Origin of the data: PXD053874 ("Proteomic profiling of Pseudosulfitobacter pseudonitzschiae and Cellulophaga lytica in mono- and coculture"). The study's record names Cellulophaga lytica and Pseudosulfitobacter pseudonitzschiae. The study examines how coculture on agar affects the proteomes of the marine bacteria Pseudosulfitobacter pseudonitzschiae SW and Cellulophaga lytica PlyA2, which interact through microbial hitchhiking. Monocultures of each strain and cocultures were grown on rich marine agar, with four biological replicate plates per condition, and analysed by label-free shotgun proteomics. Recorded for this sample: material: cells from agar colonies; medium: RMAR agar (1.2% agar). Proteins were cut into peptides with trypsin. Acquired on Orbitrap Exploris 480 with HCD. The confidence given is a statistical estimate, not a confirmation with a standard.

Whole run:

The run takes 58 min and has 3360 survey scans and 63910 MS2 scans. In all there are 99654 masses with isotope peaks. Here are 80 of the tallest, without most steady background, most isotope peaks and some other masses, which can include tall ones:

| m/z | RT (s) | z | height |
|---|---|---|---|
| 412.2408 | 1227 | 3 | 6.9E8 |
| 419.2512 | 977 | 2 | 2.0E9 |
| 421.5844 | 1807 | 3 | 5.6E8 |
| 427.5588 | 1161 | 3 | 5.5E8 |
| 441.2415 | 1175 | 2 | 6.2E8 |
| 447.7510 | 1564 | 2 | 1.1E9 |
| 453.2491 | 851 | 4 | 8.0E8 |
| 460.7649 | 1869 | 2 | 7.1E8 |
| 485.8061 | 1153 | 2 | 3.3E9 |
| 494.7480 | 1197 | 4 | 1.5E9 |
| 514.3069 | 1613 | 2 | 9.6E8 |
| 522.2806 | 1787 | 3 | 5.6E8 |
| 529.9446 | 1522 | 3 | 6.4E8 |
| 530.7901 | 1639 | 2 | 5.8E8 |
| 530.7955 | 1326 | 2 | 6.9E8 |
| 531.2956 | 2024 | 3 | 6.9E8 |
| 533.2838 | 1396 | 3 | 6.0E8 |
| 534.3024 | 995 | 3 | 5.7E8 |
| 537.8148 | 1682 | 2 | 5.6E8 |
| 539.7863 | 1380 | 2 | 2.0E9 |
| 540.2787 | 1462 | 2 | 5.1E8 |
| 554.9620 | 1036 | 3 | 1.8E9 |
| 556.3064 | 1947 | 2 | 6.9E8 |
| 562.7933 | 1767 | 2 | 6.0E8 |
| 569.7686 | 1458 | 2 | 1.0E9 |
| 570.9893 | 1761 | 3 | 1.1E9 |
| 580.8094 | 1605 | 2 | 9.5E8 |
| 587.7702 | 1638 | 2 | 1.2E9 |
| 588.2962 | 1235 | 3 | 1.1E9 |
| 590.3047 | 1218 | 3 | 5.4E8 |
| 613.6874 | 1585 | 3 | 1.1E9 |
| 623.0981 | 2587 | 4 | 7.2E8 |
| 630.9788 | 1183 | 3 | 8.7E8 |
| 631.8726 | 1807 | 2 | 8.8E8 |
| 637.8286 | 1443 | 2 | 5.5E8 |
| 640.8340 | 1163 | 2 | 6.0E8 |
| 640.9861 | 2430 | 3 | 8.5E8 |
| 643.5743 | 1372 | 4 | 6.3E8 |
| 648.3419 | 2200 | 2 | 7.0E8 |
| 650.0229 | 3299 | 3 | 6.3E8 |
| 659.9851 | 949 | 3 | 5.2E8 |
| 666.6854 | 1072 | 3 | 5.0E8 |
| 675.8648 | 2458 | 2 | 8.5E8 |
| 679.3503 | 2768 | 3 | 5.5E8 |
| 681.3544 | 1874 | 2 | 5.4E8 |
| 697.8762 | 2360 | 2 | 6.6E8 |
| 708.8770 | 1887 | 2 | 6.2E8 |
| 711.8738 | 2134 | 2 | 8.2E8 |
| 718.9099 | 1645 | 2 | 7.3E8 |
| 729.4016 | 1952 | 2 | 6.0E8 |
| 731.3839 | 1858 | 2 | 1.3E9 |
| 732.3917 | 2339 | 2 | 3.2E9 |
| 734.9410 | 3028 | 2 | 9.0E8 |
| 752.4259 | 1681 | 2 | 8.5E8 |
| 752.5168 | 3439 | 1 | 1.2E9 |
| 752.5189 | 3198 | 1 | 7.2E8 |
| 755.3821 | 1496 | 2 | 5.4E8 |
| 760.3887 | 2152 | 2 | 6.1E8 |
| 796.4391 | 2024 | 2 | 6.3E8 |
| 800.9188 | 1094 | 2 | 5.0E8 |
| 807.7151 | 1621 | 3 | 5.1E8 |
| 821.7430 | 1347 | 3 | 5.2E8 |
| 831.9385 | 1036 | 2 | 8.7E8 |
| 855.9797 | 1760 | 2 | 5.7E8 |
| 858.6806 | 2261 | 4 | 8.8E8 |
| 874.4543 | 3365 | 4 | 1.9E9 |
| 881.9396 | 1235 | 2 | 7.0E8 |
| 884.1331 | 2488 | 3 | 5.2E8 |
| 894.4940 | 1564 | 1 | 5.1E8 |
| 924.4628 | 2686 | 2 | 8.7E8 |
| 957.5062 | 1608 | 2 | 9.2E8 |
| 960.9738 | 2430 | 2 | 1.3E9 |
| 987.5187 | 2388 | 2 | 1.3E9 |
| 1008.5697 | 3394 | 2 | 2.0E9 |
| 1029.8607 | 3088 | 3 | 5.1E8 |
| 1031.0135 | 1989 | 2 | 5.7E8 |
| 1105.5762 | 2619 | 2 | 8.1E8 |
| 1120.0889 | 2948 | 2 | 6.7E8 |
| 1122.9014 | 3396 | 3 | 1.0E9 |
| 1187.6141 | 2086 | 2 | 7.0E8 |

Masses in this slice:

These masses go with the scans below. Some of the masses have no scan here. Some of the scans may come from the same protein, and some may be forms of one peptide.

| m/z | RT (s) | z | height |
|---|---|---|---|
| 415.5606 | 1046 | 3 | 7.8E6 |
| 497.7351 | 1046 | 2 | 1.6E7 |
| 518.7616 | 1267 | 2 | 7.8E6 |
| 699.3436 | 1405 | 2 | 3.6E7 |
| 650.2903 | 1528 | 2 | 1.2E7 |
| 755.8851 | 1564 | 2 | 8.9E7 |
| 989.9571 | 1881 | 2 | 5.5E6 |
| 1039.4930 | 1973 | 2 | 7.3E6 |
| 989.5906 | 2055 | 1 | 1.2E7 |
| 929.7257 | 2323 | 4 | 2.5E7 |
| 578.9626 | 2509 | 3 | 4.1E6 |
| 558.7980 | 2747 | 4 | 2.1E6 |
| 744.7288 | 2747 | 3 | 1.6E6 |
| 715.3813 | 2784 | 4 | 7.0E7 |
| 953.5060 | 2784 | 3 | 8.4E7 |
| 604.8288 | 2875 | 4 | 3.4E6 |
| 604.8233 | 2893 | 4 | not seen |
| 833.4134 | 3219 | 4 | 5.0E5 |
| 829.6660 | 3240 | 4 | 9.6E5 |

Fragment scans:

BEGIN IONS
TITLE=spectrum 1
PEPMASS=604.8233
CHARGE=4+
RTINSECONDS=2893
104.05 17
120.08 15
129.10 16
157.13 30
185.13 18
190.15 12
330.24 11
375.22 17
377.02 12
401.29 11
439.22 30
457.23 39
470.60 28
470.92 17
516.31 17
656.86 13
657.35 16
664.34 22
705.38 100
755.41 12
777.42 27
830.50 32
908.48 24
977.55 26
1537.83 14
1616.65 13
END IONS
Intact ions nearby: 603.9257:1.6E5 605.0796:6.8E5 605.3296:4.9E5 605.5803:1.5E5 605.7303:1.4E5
Marked peaks:
104.05	Imm-M
120.08	Imm-F
157.13	a2
185.13	b2
401.29	y3
470.60	y11(3+)
516.31	y4
656.86	y10(2+)
657.35	y10(2+) 13C
664.34	b6
705.38	y11(2+)
777.42	b7
830.50	y6
908.48	b8
977.55	y7
Ranked matches:
1. AILDHNLMVPTSFFWKDLLR [90%]

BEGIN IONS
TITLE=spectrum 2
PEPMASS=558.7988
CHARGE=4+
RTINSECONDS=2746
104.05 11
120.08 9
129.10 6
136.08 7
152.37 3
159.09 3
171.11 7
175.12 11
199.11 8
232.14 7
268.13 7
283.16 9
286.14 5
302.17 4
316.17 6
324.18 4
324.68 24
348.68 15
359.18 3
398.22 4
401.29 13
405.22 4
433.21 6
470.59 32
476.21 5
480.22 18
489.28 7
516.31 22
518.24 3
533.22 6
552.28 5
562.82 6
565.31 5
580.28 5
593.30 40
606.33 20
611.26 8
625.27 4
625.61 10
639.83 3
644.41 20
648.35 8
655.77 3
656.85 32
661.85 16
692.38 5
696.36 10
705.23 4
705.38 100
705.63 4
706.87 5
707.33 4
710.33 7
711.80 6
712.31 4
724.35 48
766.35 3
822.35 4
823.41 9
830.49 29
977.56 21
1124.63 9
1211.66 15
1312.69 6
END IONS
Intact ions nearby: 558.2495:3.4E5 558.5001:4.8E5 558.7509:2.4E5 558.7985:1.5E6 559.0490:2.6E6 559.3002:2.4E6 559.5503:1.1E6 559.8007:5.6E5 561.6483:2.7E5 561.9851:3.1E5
Relative to scan 1, this peptide measures about 184.10 Da lighter. Shared peaks include scan 1's y3, y4, y6, y7, y10(2+), y11(2+) and y11(3+).
Marked peaks:
104.05	Imm-M
120.08	Imm-F
159.09	Imm-W
171.11	int. PT-28
175.12	y1
199.11	int. PT
268.13	int. PTS-18
286.14	int. PTS
401.29	y3
433.21	int. PTSF
470.59	y11(3+)
480.22	b4
489.28	y7(2+)
516.31	y4
562.82	y8(2+)
565.31	a5
580.28	int. PTSFF
593.30	b5
606.33	y9(2+)
644.41	y5
648.35	y10-17(2+)
656.85	y10(2+)
705.38	y11(2+)
707.33	b6-17
724.35	b6
823.41	b7
830.49	y6
977.56	y7
1124.63	y8
1211.66	y9
1312.69	y10
Ranked matches:
1. LDHNLMVPTSFFWKDLLR [99%]

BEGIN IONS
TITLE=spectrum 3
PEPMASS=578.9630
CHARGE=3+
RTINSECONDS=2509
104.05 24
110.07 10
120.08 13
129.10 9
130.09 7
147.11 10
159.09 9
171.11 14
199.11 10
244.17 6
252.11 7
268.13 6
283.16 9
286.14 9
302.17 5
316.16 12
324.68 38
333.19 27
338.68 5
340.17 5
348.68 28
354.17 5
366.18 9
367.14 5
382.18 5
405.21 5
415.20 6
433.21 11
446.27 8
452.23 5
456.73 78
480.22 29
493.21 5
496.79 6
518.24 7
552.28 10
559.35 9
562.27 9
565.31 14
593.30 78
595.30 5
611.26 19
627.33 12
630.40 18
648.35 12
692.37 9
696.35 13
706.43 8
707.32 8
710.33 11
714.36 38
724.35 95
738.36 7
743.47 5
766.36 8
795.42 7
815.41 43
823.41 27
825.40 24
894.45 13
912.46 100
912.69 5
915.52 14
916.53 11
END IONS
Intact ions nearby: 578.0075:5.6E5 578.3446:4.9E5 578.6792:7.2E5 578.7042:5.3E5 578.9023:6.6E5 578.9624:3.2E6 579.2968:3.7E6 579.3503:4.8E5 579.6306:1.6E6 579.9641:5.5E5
Against scan 2, this peptide measures about 497.30 Da lighter. Recurring here: scan 2's b4, b5, b6 and b7. Shifted by that mass, divided by the ion's charge: scan 2's y6 to 333.19 (y2 here), y8 to 627.33 (y4 here), y9 to 714.36 (y5 here), y11(2+) to 456.73 (y7(2+) here).
Marked peaks:
104.05	Imm-M
110.07	Imm-H
120.08	Imm-F
129.10	y1-18
130.09	y1-17
147.11	y1
159.09	Imm-W
171.11	int. PT-28
199.11	int. PT
252.11	int. HN
268.13	int. PTS-18
286.14	int. PTS
333.19	y2
348.68	y5-18(2+)
354.17	b6-17(2+)
366.18	b3
367.14	int. DHN
382.18	int. SFF
433.21	int. PTSF
452.23	b8-17(2+)
456.73	y7(2+)
480.22	b4
565.31	a5
593.30	b5
627.33	y4
696.35	y5-18
707.32	b6-17
714.36	y5
724.35	b6
766.36	int. PTSFFW
795.42	a7
815.41	y6
823.41	b7
894.45	y7-18
912.46	y7
Ranked matches:
1. LDHNLMVPTSFFWK [99%]

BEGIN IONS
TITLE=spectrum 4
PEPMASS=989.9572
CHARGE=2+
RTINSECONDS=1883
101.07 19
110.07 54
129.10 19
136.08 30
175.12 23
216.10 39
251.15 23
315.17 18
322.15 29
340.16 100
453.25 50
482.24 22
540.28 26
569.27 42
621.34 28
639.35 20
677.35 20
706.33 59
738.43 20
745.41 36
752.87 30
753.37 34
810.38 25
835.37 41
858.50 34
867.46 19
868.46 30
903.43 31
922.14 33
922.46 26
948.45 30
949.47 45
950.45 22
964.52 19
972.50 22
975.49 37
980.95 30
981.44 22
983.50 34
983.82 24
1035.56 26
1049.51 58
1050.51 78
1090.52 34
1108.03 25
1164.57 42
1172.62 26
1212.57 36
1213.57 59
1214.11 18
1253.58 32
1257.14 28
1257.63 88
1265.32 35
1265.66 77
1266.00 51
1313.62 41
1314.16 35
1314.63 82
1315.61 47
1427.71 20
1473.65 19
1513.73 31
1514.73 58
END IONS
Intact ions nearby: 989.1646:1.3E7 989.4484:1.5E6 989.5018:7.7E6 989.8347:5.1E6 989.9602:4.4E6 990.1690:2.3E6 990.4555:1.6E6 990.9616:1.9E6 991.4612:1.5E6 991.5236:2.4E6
Marked peaks:
101.07	Imm-Q
129.10	y1-18
136.08	Imm-Y
975.49	y9
980.95	precursor-18(2+)
981.44	precursor-17(2+)
1090.52	y10
1253.58	y11
1473.65	y13
Ranked matches:
1. LYQTGYYDGATTYFTSK [75%]

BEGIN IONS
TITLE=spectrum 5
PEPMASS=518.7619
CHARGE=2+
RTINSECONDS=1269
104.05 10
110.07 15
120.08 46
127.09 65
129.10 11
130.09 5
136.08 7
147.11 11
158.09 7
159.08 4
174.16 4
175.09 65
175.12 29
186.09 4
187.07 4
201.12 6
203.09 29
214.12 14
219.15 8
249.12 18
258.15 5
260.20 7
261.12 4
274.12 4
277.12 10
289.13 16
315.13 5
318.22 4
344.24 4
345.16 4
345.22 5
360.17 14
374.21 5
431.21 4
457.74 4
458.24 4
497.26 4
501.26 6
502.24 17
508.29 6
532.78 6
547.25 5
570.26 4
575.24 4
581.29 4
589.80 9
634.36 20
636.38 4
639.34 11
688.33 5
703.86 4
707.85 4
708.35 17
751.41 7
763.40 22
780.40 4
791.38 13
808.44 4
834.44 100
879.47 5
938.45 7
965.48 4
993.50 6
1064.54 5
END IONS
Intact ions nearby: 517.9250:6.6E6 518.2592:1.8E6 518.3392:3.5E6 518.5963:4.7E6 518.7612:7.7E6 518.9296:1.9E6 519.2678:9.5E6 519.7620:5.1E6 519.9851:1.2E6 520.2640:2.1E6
Marked peaks:
104.05	Imm-M
129.10	y1-18
130.09	y1-17
136.08	Imm-Y
147.11	y1
175.09	a2
203.09	b2
260.20	y2
274.12	b3
315.13	int. AEN
634.36	y5
763.40	y6
834.44	y7
965.48	y8
Ranked matches:
1. AMAENPYLK [99%]

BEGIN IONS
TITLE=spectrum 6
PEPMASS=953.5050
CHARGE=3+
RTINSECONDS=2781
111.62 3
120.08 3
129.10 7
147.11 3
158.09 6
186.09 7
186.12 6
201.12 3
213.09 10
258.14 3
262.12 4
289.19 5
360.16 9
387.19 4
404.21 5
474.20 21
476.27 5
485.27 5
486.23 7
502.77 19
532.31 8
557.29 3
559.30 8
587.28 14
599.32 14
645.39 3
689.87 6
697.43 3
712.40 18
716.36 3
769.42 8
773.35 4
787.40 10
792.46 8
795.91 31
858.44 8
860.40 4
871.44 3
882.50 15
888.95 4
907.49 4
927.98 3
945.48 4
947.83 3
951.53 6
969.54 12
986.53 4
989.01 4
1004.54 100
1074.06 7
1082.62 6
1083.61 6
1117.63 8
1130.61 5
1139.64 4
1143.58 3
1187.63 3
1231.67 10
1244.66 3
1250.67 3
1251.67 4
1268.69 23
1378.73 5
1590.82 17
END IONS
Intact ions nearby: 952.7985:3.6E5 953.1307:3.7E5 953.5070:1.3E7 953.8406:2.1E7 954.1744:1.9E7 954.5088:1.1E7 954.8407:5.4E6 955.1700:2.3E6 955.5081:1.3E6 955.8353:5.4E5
Marked peaks:
120.08	Imm-F
129.10	y1-18
147.11	y1
158.09	a2
186.09	b2
186.12	int. GK
201.12	y2-17
213.09	int. PD
258.14	y5-17(2+)
262.12	int. FN
289.19	y3
360.16	int. PDF
387.19	y4-17
404.21	y4
474.20	int. PDFN
476.27	b10-18(2+)
485.27	b10(2+)
486.23	b5
502.77	y9(2+)
532.31	y5
587.28	int. PDFNI
599.32	b6
645.39	y6
689.87	y12(2+)
712.40	b7
716.36	int. PDFIKD
769.42	b8
787.40	y14-17(2+)
792.46	y7
795.91	y14(2+)
871.44	b17(2+)
882.50	b9
888.95	y16(2+)
907.49	y8
927.98	b18(2+)
945.48	y17(2+)
947.83	precursor-17(3+)
951.53	b10-18
969.54	b10
986.53	y9-18
989.01	y18(2+)
1004.54	y9
1074.06	y20(2+)
1082.62	b11
1117.63	y10
1130.61	y21(2+)
1139.64	b12
1231.67	y11
1244.66	y23(2+)
1250.67	b13-18
1251.67	b13-18 13C
1268.69	b13
1378.73	y12
1590.82	y14
Ranked matches:
1. NAGKDIIGLSLGEPDFNIPDFIKDAAK [99%]

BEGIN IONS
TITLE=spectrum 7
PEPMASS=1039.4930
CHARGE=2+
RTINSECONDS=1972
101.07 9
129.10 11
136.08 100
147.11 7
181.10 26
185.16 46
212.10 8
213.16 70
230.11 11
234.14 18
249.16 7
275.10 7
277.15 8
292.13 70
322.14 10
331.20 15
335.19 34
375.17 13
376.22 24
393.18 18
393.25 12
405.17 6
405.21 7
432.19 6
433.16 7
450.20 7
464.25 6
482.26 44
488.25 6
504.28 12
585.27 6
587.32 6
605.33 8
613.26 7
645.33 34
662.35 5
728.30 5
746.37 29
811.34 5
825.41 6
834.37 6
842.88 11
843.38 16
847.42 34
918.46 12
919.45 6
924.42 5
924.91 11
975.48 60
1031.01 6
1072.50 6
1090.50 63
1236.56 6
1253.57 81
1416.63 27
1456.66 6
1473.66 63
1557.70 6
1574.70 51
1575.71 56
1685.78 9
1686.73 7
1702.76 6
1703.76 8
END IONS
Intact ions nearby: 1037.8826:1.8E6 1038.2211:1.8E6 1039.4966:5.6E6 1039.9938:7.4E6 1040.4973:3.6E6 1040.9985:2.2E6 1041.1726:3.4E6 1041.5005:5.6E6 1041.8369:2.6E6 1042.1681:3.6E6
Marked peaks:
101.07	Imm-Q
129.10	y1-18
136.08	Imm-Y
147.11	y1
185.16	a2
212.10	int. QT-18
213.16	b2
230.11	int. QT
234.14	y2
249.16	int. LY-28
277.15	int. LY
292.13	int. YQ
322.14	int. TGY
335.19	y3
375.17	int. YQT-18
376.22	b3
393.18	int. YQT
405.21	int. LYQ
450.20	int. YQTG
464.25	y4-18
482.26	y4
488.25	y9(2+)
504.28	b4
587.32	b5-18
605.33	b5
645.33	y5
662.35	b6
746.37	y6
825.41	b7
842.88	y15-18(2+)
843.38	y15-18(2+) 13C
847.42	y7
918.46	y8
924.42	y16-18(2+)
924.91	y16-17(2+)
975.48	y9
1072.50	y10-18
1090.50	y10
1253.57	y11
1416.63	y12
1473.66	y13
1574.70	y14
1575.71	y14 13C
1702.76	y15
1703.76	y15 13C
Ranked matches:
1. VLYQTGYYDGATTYFTSK [99%]

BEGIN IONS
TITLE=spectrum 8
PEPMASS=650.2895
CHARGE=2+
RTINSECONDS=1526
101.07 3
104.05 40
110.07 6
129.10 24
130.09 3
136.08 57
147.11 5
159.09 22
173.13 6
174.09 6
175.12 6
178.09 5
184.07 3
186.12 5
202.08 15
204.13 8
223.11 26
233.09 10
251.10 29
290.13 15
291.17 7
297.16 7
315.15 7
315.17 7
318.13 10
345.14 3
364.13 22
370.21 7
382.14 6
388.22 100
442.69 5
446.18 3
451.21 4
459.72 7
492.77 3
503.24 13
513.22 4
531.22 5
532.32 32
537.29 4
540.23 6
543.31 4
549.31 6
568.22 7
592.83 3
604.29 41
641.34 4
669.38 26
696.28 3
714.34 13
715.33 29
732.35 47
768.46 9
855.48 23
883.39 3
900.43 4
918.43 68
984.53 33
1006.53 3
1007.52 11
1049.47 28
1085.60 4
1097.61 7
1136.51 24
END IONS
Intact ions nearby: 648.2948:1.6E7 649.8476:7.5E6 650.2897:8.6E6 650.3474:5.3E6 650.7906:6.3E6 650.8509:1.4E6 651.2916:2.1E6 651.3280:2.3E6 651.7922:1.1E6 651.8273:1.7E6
Marked peaks:
101.07	Imm-Q
104.05	Imm-M
129.10	y1-18
130.09	y1-17
136.08	Imm-Y
147.11	y1
159.09	Imm-W
186.12	y2-18
204.13	y2
223.11	a2
233.09	b2-18
251.10	b2
290.13	int. MW-28
291.17	y3
318.13	int. MW
345.14	int. QTD
364.13	b3-18
370.21	y4-18
382.14	b3
388.22	y4
446.18	int. MWQ
451.21	y8-17(2+)
459.72	y8(2+)
503.24	y5
531.22	int. WQTD
540.23	a4
568.22	b4
604.29	y6
696.28	b5
714.34	y7-18
715.33	y7-17
732.35	y7
900.43	y8-18
918.43	y8
1049.47	y9
1136.51	y10
Ranked matches:
1. YSMWQTDPSGK [99%]
Another precursor seems to contribute: NSIESVHPFLR (2+), giving y1 175.12, b2 202.08, b3 315.17, y4 532.32, y5 669.38, y7 855.48, y8 984.53, y9 1097.61

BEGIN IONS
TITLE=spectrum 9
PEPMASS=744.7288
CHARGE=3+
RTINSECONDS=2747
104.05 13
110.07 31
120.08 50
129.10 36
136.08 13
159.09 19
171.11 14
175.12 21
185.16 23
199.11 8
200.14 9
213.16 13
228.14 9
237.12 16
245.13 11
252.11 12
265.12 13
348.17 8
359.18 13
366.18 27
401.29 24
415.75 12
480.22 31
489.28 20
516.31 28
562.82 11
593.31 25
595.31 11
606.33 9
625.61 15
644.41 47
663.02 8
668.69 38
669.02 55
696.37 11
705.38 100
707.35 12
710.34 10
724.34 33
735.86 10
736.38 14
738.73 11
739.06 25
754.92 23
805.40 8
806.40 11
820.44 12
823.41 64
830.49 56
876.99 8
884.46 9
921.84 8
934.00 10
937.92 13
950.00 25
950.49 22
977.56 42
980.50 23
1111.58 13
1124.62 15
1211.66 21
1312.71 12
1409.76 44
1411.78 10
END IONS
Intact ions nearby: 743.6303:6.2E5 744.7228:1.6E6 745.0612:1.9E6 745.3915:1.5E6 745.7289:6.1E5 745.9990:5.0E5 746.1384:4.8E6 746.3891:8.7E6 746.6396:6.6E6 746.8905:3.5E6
Same neutral mass as scan 2, at another charge and at about the same time. The peaks in common include that scan's y7, y7(2+), y8, y8(2+), y9, y9(2+), y10 and y11(2+).
Marked peaks:
104.05	Imm-M
110.07	Imm-H
120.08	Imm-F
159.09	Imm-W
171.11	int. PT-28
175.12	y1
199.11	int. PT
200.14	int. NL-28
228.14	int. NL
245.13	int. LM
252.11	int. HN
348.17	b3-18
359.18	int. NLM
366.18	b3
401.29	y3
415.75	y6(2+)
480.22	b4
489.28	y7(2+)
516.31	y4
562.82	y8(2+)
593.31	b5
606.33	y9(2+)
644.41	y5
668.69	y16(3+)
669.02	y16(3+) 13C
705.38	y11(2+)
724.34	b6
738.73	precursor-18(3+)
739.06	precursor-17(3+)
754.92	y12(2+)
805.40	b7-18
820.44	y13(2+)
823.41	b7
830.49	y6
876.99	y14(2+)
934.00	y15(2+)
977.56	y7
1124.62	y8
1211.66	y9
1312.71	y10
1409.76	y11
Ranked matches:
1. LDHNLMVPTSFFWKDLLR [99%]

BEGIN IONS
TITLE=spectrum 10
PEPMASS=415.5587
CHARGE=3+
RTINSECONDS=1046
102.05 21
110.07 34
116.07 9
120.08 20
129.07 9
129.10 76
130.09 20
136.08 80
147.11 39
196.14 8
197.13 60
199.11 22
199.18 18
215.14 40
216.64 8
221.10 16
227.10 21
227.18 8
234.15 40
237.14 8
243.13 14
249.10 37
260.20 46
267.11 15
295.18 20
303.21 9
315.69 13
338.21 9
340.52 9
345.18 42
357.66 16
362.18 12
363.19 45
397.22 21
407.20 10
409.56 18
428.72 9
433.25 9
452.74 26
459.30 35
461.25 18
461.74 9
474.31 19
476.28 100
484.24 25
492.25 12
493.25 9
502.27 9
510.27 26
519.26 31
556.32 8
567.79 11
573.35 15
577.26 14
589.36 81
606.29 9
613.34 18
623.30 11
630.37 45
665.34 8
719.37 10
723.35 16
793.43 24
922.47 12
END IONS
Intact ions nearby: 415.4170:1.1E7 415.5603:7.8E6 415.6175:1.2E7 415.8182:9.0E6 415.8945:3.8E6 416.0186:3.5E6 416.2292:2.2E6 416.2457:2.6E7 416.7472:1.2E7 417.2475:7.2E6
Marked peaks:
102.05	a1
110.07	Imm-H
120.08	Imm-F
129.10	y1-18
130.09	y1-17
147.11	y1
249.10	b2-18
260.20	y2
267.11	b2
345.18	int. KTD
362.18	b3-18
409.56	precursor-18(3+)
433.25	y7(2+)
476.28	y4
484.24	b8-18(2+)
493.25	b8(2+)
623.30	b5-18
Ranked matches:
1. EHLNFKTDLK [99%]
Another precursor seems to contribute: QLVHFDKADPEYGNGVRK (5+), giving y2 303.21, y4 459.30, y5 573.35, y6 630.37, y7 793.43, y8 922.47

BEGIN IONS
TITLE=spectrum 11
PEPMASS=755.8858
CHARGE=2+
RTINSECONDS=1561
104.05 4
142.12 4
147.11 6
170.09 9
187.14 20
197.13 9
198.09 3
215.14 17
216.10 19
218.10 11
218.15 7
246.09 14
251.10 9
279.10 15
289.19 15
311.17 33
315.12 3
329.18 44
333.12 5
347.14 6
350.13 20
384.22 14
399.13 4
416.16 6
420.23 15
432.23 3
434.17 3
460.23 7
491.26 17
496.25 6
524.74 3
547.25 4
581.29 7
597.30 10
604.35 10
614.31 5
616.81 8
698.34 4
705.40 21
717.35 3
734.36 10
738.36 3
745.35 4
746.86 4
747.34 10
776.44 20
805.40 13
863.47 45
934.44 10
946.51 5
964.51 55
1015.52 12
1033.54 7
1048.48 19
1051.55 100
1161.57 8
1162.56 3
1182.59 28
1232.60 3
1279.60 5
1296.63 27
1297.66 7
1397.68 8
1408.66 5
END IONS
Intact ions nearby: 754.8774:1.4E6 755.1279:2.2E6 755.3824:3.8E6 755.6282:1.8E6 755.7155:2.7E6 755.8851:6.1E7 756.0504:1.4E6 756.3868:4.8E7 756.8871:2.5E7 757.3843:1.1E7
Marked peaks:
104.05	Imm-M
147.11	y1
187.14	a2
197.13	b2-18
198.09	int. TN-18
215.14	b2
216.10	int. TN
218.10	int. NM-28
218.15	y2
246.09	int. NM
289.19	y3
311.17	b3-18
329.18	b3
333.12	int. NMS
347.14	int. TNM
420.23	y4
434.17	int. TNMS
491.26	y5
547.25	b5
604.35	y6
705.40	y7
776.44	y8
863.47	y9
946.51	y10-18
964.51	y10
1033.54	y11-18
1051.55	y11
1182.59	y12
1279.60	y13-17
1296.63	y13
1397.68	y14
Ranked matches:
1. ITNMSTSATLAMAAK [99%]

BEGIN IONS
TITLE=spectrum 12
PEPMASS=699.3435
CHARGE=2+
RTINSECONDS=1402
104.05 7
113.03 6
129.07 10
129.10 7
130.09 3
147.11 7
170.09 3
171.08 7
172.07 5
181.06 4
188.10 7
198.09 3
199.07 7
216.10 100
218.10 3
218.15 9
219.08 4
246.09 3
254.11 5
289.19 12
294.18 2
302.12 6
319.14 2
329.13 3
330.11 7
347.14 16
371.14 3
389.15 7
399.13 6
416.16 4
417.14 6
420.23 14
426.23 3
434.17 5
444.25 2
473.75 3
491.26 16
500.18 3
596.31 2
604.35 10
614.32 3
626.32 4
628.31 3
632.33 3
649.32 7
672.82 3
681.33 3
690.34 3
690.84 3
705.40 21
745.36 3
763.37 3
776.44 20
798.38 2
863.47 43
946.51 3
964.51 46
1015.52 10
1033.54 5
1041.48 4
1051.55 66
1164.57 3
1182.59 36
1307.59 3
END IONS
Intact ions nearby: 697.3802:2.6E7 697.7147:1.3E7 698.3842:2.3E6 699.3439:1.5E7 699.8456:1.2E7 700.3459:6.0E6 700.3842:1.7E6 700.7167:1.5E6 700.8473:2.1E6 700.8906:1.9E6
Against scan 11, this peptide measures about 113.08 Da lighter. The peaks in common include scan 11's y5, y6, y7, y8, y9, y10, y11 and y12. Moved by the same mass: scan 11's b3 to 216.10 (b2 here), b5 to 434.17 (b4 here).
Marked peaks:
104.05	Imm-M
129.10	y1-18
130.09	y1-17
147.11	y1
188.10	a2
198.09	b2-18
199.07	b2-17
216.10	b2
218.10	int. NM-28
218.15	y2
219.08	int. MS
246.09	int. NM
289.19	y3
319.14	a3
329.13	b3-18
330.11	b3-17
347.14	b3
416.16	b4-18
417.14	b4-17
420.23	y4
434.17	b4
473.75	y10-18(2+)
491.26	y5
604.35	y6
690.34	precursor-18(2+)
690.84	precursor-17(2+)
705.40	y7
776.44	y8
863.47	y9
946.51	y10-18
964.51	y10
1033.54	y11-18
1051.55	y11
1164.57	y12-18
1182.59	y12
Ranked matches:
1. TNMSTSATLAMAAK [99%]

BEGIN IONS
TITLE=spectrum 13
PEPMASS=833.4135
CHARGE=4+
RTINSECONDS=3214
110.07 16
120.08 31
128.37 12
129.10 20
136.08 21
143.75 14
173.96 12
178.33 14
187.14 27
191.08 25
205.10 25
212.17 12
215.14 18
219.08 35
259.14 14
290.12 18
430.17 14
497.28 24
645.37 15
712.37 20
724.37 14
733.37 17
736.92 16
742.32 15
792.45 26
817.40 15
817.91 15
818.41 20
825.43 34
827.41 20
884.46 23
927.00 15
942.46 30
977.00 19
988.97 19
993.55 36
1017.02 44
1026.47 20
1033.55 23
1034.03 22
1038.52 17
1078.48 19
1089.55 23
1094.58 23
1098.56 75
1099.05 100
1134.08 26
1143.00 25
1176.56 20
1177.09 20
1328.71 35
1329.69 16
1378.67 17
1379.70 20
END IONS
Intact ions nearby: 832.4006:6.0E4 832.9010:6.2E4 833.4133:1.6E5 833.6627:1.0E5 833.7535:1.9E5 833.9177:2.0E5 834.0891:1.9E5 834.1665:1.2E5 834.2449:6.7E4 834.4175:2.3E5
Marked peaks:
110.07	Imm-H
120.08	Imm-F
136.08	Imm-Y
191.08	a2
219.08	b2
290.12	b3
430.17	b5-18
497.28	y8(2+)
712.37	y5
724.37	y12-18(2+)
733.37	y12(2+)
977.00	y16(2+)
993.55	y8
1033.55	y17(2+)
1089.55	y18-17(2+)
1094.58	y9
1328.71	y11
Ranked matches:
1. M[Oxidation]AAGTKPDYNAEITSWLHSFTPAINFYLR [90%]

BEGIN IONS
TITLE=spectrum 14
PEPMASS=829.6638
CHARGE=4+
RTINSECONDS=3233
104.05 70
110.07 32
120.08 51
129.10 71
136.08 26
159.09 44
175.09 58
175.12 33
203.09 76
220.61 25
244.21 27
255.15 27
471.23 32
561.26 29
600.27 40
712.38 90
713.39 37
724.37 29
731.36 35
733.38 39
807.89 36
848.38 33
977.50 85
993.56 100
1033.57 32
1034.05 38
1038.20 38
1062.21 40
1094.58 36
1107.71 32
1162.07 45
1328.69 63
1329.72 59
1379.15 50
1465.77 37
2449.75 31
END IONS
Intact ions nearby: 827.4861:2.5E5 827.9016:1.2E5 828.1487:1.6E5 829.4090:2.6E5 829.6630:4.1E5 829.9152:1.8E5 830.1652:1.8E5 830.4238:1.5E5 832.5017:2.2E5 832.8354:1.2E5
Marked peaks:
104.05	Imm-M
110.07	Imm-H
120.08	Imm-F
136.08	Imm-Y
159.09	Imm-W
175.09	a2
175.12	y1
203.09	b2
712.38	y5
724.37	y12-18(2+)
733.38	y12(2+)
993.56	y8
1038.20	y27(3+)
1094.58	y9
1328.69	y11
1465.77	y12
Ranked matches:
1. MAAGTKPDYNAEITSWLHSFTPAINFYLR via the M+1 peak [60%]
2. MAAGTKPDYN[Deamidated]AEITSWLHSFTPAINFYLR [30%]
The extra dalton could be deamidation or an isotope peak.

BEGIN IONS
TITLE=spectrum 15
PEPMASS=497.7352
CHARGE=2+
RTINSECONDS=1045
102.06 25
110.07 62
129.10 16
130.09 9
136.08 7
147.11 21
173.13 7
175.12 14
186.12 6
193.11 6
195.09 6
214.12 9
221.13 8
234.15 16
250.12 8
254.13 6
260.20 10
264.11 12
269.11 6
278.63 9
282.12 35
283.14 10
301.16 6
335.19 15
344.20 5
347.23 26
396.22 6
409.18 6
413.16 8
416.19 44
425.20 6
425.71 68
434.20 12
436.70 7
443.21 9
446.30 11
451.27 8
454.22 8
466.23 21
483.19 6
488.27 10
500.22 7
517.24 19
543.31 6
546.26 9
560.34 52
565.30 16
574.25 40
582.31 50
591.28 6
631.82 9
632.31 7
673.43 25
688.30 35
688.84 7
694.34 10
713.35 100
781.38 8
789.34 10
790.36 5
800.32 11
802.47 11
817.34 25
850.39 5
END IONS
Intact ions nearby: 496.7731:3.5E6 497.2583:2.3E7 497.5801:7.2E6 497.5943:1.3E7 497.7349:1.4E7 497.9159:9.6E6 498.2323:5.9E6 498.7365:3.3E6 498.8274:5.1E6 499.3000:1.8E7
Marked peaks:
110.07	Imm-H
136.08	Imm-Y
175.12	y1
254.13	a3
264.11	b3-18
282.12	b3
283.14	y4-17(2+)
413.16	b4
425.71	y6(2+)
451.27	y3
454.22	y7(2+)
582.31	y4
713.35	y5
Ranked matches:
1. SGHMMYLR [99%]
Another precursor seems to contribute: RGSDTGNEINVSIK (3+), giving y1 147.11, y2 260.20, y3 347.23, b4 416.19, y4 446.30, b5 517.24, y5 560.34, y6 673.43, b7 688.30, y7 802.47, b8 817.34

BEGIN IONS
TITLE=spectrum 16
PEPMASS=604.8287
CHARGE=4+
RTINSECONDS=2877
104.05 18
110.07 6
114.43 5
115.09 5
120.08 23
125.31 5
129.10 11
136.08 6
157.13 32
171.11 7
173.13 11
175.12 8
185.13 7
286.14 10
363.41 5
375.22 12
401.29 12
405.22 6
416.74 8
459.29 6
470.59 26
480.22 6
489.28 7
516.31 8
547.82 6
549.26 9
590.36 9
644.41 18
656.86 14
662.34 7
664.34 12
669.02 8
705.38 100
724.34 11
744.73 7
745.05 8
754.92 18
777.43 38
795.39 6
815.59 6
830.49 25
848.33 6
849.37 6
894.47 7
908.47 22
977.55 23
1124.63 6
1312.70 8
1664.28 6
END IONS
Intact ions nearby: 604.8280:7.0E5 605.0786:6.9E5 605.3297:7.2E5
Same precursor as scan 1 and at about the same time. The peaks in common include scan 1's b8, y3, y4, y6, y7, y10(2+), y11(2+) and y11(3+).
Marked peaks:
104.05	Imm-M
110.07	Imm-H
120.08	Imm-F
157.13	a2
175.12	y1
185.13	b2
286.14	int. PTS
401.29	y3
470.59	y11(3+)
480.22	int. LDHN
489.28	y7(2+)
516.31	y4
644.41	y5
656.86	y10(2+)
664.34	b6
705.38	y11(2+)
744.73	y18(3+)
754.92	y12(2+)
777.43	b7
830.49	y6
908.47	b8
977.55	y7
1124.63	y8
1312.70	y10
Ranked matches:
1. AILDHNLMVPTSFFWKDLLR [99%]

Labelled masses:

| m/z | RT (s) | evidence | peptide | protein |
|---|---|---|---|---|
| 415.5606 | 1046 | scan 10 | EHLNFKTDLK | Peptidase S10 serine carboxypeptidase (F0RF63) |
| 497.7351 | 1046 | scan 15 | SGHMMYLR | Peptidase S10 serine carboxypeptidase (F0RF63) |
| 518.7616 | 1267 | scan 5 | AMAENPYLK | Peptidase S10 serine carboxypeptidase (F0RF63) |
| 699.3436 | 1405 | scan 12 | TNMSTSATLAMAAK | Aminotransferase (F0RB71) |
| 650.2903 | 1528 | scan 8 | YSMWQTDPSGK | Peptidase S10 serine carboxypeptidase (F0RF63) |
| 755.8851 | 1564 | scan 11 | ITNMSTSATLAMAAK | Aminotransferase (F0RB71) |
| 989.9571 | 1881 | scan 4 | LYQTGYYDGATTYFTSK (uncertain) | Peptidase S10 serine carboxypeptidase (F0RF63), if the peptide is right |
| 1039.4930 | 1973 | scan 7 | VLYQTGYYDGATTYFTSK | Peptidase S10 serine carboxypeptidase (F0RF63) |
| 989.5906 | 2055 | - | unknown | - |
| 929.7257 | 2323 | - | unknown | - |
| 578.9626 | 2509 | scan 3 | LDHNLMVPTSFFWK | Peptidase S10 serine carboxypeptidase (F0RF63) |
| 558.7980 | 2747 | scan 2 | LDHNLMVPTSFFWKDLLR | Peptidase S10 serine carboxypeptidase (F0RF63) |
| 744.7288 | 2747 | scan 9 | LDHNLMVPTSFFWKDLLR | Peptidase S10 serine carboxypeptidase (F0RF63) |
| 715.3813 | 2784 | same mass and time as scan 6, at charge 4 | NAGKDIIGLSLGEPDFNIPDFIKDAAK | Aminotransferase (F0RB71) |
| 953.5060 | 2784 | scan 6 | NAGKDIIGLSLGEPDFNIPDFIKDAAK | Aminotransferase (F0RB71) |
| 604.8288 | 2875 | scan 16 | AILDHNLMVPTSFFWKDLLR | Peptidase S10 serine carboxypeptidase (F0RF63) |
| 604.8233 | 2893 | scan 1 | AILDHNLMVPTSFFWKDLLR | Peptidase S10 serine carboxypeptidase (F0RF63) |
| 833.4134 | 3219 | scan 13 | M[Oxidation]AAGTKPDYNAEITSWLHSFTPAINFYLR | Peptidase S10 serine carboxypeptidase (F0RF63) |
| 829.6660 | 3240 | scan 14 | MAAGTKPDYNAEITSWLHSFTPAINFYLR via the M+1 peak (uncertain) | Peptidase S10 serine carboxypeptidase (F0RF63) |

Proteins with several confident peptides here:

- Scans 1, 2, 3, 5, 7, 8, 9, 10, 13, 14, 15 and 16: 9 peptides of Peptidase S10 serine carboxypeptidase (Celly_3262, F0RF63). These scans cover residues 317-336, 356-394, 418-455 and 467-474 of its 501 residues. Scan 4 may belong here too.
- Scans 6, 11 and 12: 3 peptides of Aminotransferase (Celly_0638, F0RB71). These scans cover residues 9-23 and 29-55 of its 394 residues.